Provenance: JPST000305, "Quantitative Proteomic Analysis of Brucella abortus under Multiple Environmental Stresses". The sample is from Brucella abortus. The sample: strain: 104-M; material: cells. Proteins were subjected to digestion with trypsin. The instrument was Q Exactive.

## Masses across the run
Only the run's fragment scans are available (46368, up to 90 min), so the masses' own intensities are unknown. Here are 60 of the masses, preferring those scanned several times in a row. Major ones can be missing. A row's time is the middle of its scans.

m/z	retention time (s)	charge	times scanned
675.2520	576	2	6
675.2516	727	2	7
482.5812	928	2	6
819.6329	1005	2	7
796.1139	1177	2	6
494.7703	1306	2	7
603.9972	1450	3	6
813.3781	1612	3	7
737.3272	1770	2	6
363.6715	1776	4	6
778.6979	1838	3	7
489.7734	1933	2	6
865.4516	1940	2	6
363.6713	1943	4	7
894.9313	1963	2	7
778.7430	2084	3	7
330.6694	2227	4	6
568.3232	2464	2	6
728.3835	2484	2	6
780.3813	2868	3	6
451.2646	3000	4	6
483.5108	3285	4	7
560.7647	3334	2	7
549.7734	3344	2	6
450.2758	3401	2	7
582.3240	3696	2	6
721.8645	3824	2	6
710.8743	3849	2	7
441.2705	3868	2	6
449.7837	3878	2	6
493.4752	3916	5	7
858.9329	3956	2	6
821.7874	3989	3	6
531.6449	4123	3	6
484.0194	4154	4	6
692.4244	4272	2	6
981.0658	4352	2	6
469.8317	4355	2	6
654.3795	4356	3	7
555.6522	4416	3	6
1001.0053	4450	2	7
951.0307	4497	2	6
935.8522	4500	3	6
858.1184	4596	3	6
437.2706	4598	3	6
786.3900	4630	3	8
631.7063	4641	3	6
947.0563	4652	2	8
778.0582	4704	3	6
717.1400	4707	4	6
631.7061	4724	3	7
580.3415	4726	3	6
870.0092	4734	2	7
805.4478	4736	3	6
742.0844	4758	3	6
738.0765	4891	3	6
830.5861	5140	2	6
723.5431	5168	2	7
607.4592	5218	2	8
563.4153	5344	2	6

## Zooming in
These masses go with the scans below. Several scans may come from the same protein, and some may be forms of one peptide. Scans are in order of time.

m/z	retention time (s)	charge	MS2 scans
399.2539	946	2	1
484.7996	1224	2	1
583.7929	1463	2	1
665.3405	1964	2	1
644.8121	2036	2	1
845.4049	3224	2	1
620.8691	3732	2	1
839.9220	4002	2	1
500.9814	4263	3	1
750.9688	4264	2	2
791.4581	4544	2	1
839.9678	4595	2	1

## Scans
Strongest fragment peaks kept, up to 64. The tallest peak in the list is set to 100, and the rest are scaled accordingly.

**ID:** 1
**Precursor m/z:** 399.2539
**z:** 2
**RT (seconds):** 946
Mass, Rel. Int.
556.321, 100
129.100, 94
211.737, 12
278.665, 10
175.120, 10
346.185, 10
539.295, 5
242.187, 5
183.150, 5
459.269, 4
Interpreted peaks: 175.120 y1; 242.187 b2; 278.665 y5(2+); 346.185 y3; 459.269 y4; 539.295 y5-17; 556.321 y5
Proposed peptides: {"LKPLGNR": "99%"}

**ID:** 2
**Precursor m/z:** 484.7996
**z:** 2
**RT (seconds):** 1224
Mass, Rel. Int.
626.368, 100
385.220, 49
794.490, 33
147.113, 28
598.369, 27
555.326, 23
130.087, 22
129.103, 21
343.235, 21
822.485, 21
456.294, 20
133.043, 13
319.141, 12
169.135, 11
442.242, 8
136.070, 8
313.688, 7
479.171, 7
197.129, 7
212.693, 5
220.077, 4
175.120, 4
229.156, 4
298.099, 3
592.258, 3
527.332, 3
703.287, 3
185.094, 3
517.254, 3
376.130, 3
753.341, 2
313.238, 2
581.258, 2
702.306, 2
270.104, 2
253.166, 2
Interpreted peaks: 129.103 y1-18; 130.087 y1-17; 147.113 y1; 169.135 PV-28 internal; 197.129 PV internal; 229.156 y2-17; 313.688 b6(2+); 343.235 y3; 442.242 b4; 527.332 a5; 555.326 b5; 598.369 a6; 626.368 b6; 794.490 a8; 822.485 b8
Proposed peptides: {"RGEVLAPVK": "95%"}

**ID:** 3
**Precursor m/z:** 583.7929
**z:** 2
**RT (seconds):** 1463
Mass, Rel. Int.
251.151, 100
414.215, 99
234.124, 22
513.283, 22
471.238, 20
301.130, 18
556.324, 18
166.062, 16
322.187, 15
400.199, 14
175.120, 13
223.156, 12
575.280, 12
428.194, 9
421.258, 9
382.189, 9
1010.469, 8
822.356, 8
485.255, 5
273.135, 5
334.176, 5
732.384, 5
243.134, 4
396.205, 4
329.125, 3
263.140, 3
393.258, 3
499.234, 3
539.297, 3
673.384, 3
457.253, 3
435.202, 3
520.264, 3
Interpreted peaks: 175.120 y1; 435.202 b3; 513.283 y5-17; 575.280 precursor-17(2+); 732.384 y7; 822.356 b7; 1010.469 y9
Proposed peptides: {"RYDAMANVAR": "90%"}

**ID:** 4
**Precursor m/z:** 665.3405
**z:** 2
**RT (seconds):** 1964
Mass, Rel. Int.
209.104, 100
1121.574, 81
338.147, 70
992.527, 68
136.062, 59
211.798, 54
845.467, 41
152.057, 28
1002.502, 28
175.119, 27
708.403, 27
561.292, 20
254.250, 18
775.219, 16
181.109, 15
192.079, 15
Interpreted peaks: 175.119 y1; 181.109 a2; 209.104 b2; 338.147 b3; 561.292 y9(2+); 708.403 y6; 845.467 y7; 992.527 y8; 1121.574 y9
Proposed peptides: {"AHEFHYASIVR": "99%"}

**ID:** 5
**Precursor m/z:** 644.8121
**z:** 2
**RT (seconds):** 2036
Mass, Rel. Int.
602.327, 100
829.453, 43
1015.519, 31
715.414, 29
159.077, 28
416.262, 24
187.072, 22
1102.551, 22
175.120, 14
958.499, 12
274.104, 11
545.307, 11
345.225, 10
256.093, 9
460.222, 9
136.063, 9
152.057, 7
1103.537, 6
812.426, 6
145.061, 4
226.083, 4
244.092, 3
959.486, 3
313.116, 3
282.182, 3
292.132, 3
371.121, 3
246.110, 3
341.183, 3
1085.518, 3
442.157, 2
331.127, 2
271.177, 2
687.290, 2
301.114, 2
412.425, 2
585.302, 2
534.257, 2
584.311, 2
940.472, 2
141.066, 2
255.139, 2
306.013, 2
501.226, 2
Interpreted peaks: 145.061 SG internal; 159.077 a2; 175.120 y1; 187.072 b2; 226.083 EN-18 internal; 244.092 EN internal; 246.110 a3; 256.093 b3-18; 271.177 y2-17; 274.104 b3; 301.114 GEN internal; 313.116 b4-18; 331.127 b4; 345.225 y3; 416.262 y4; 442.157 b5-18; 545.307 y5; 584.311 y6-18; 585.302 y6-17; 602.327 y6; 687.290 b7; 715.414 y7; 812.426 y8-17; 829.453 y8; 958.499 y9; 1015.519 y10; 1085.518 y11-17; 1102.551 y11
Proposed peptides: {"DASGENLGEAGLR": "99%"}

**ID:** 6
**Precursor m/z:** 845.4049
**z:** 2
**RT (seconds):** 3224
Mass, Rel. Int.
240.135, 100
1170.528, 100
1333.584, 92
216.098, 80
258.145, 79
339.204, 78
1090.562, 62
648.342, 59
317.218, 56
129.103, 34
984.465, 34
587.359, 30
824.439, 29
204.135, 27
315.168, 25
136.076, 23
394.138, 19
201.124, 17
Interpreted peaks: 129.103 a2; 136.076 immonium Y; 201.124 VT internal; 204.135 y2; 240.135 b3-18; 258.145 b3; 317.218 y3; 339.204 b4-18; 824.439 y8; 984.465 y9; 1170.528 y11; 1333.584 y12
Proposed peptides: {"GVTVYGEC[+57.0215]GGYMVLGK": "90%"}

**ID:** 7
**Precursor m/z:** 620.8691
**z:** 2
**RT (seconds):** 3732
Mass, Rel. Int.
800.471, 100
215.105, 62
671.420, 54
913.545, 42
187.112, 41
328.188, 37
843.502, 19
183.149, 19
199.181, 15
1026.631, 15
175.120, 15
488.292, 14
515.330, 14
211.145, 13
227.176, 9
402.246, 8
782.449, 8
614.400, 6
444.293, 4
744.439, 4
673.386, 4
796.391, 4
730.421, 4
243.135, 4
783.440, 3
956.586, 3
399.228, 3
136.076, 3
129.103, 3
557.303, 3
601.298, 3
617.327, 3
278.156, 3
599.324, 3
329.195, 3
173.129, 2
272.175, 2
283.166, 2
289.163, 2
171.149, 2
Interpreted peaks: 175.120 y1; 199.181 LI-28 internal; 215.105 b2; 227.176 LI internal; 243.135 IE internal; 289.163 y2; 328.188 b3; 399.228 IEGV internal; 402.246 y3; 515.330 y4; 614.400 y5; 671.420 y6; 782.449 y7-18; 783.440 y7-17; 800.471 y7; 913.545 y8; 1026.631 y9
Proposed peptides: {"DVLIEGVILNR": "99%"}

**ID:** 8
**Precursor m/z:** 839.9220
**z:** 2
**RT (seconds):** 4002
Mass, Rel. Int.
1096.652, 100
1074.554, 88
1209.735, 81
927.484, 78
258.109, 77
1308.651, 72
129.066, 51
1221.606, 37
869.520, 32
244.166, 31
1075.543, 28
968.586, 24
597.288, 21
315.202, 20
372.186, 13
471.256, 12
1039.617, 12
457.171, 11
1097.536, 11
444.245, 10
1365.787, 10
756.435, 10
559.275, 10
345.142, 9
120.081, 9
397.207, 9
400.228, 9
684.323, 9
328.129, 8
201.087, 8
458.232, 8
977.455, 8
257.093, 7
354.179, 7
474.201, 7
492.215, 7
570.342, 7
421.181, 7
Interpreted peaks: 120.081 immonium F; 129.066 b2; 201.087 AE internal; 244.166 y2; 258.109 b3; 315.202 y3; 397.207 PLAD internal; 444.245 y4; 458.232 b5; 559.275 y5; 597.288 PLADEA internal; 927.484 y9; 1074.554 y10; 1221.606 y11; 1308.651 y12
Proposed peptides: {"GAEISFFSPLADEAPK": "99%"}

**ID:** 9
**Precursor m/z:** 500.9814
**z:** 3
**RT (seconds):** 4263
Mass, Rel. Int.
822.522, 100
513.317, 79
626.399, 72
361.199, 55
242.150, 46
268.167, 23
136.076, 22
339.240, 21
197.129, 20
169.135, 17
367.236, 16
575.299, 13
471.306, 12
Interpreted peaks: 169.135 VP-28 internal; 197.129 VP internal; 242.150 b3; 268.167 PLG internal; 367.236 PLGV internal; 513.317 y5; 626.399 y6; 822.522 y8
Proposed peptides: {"GALAPLGVPVLGALPR": "90%"}

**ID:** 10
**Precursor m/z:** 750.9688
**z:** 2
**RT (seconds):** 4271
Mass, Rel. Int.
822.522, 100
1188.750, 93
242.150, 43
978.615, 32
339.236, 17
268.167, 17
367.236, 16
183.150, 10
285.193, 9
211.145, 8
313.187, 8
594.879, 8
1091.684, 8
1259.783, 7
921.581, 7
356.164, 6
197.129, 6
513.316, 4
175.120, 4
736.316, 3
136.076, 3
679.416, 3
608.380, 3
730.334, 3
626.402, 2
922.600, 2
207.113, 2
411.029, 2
The same neutral mass as scan 9, in a different charge state and at about the same time. The peaks in common include scan 9's b3, y5, y6 and y8.
Interpreted peaks: 175.120 y1; 183.150 PL-28 internal; 197.129 VP internal; 211.145 PL internal; 242.150 b3; 268.167 PLG internal; 285.193 a4; 313.187 b4; 367.236 PLGV internal; 513.316 y5; 594.879 y12(2+); 626.402 y6; 679.416 b8; 822.522 y8; 978.615 y10; 1188.750 y12; 1259.783 y13
Proposed peptides: {"GALAPLGVPVLGALPR": "99%"}

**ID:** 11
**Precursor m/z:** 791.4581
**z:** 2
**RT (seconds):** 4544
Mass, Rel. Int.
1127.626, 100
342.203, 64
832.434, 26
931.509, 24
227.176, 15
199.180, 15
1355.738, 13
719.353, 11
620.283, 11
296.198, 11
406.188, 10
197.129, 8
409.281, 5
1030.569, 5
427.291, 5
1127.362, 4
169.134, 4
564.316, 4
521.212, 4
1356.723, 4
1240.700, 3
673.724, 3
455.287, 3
Interpreted peaks: 169.134 PV-28 internal; 197.129 PV internal; 199.180 a2; 227.176 b2; 296.198 PVV internal; 342.203 b3; 406.188 y3; 409.281 LPVV internal; 427.291 a4; 455.287 b4; 521.212 y4; 564.316 y10(2+); 620.283 y5; 719.353 y6; 832.434 y7; 931.509 y8; 1030.569 y9; 1127.626 y10; 1240.700 y11; 1355.738 y12
Proposed peptides: {"LLDLPVVLVVDC[+57.0215]AR": "99%"}

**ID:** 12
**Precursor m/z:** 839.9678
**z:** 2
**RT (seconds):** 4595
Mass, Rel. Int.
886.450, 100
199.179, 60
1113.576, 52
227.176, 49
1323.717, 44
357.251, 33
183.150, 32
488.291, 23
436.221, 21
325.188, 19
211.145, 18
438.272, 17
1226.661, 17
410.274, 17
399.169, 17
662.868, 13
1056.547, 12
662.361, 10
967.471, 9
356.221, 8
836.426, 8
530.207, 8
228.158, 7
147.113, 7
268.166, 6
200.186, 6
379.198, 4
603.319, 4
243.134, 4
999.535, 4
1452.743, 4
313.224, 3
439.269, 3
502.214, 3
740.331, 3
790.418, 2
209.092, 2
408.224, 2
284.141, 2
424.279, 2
Interpreted peaks: 147.113 y1; 183.150 PL-28 internal; 199.179 a2; 211.145 PL internal; 227.176 b2; 243.134 LE internal; 268.166 PLG internal; 284.141 PW internal; 325.188 PLGG internal; 356.221 b3; 357.251 y3; 399.169 PWD internal; 438.272 PLGGL internal; 488.291 y4; 530.207 PWDM internal; 603.319 y5; 662.361 y12(2+); 662.868 y12(2+) isotope; 886.450 y7; 999.535 y8; 1056.547 y9; 1113.576 y10; 1226.661 y11; 1323.717 y12
Proposed peptides: {"LLEPLGGLPWDMPLK": "99%"}

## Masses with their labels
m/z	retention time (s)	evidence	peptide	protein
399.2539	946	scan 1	LKPLGNR	cobB
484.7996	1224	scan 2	RGEVLAPVK	cobB
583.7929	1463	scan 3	RYDAMANVAR	cobB
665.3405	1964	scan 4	AHEFHYASIVR	cobB
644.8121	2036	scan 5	DASGENLGEAGLR	cobB
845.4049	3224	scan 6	GVTVYGEC[+57.0215]GGYMVLGK	cobB
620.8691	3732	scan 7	DVLIEGVILNR	cobB
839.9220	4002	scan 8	GAEISFFSPLADEAPK	cobB
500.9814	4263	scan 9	GALAPLGVPVLGALPR	cobB
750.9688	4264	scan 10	GALAPLGVPVLGALPR	cobB
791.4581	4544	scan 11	LLDLPVVLVVDC[+57.0215]AR	cobB
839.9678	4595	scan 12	LLEPLGGLPWDMPLK	cobB

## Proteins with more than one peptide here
- Scans 1, 2, 3, 4, 5, 6, 7, 8, 9, 10, 11 and 12: 11 peptides of Hydrogenobyrinate a,c-diamide synthase (cobB, Q57CK2). These scans cover residues 29-37, 109-122, 140-150, 162-177, 228-244, 268-283, 320-335, 368-393 and 405-417 of its 436 residues.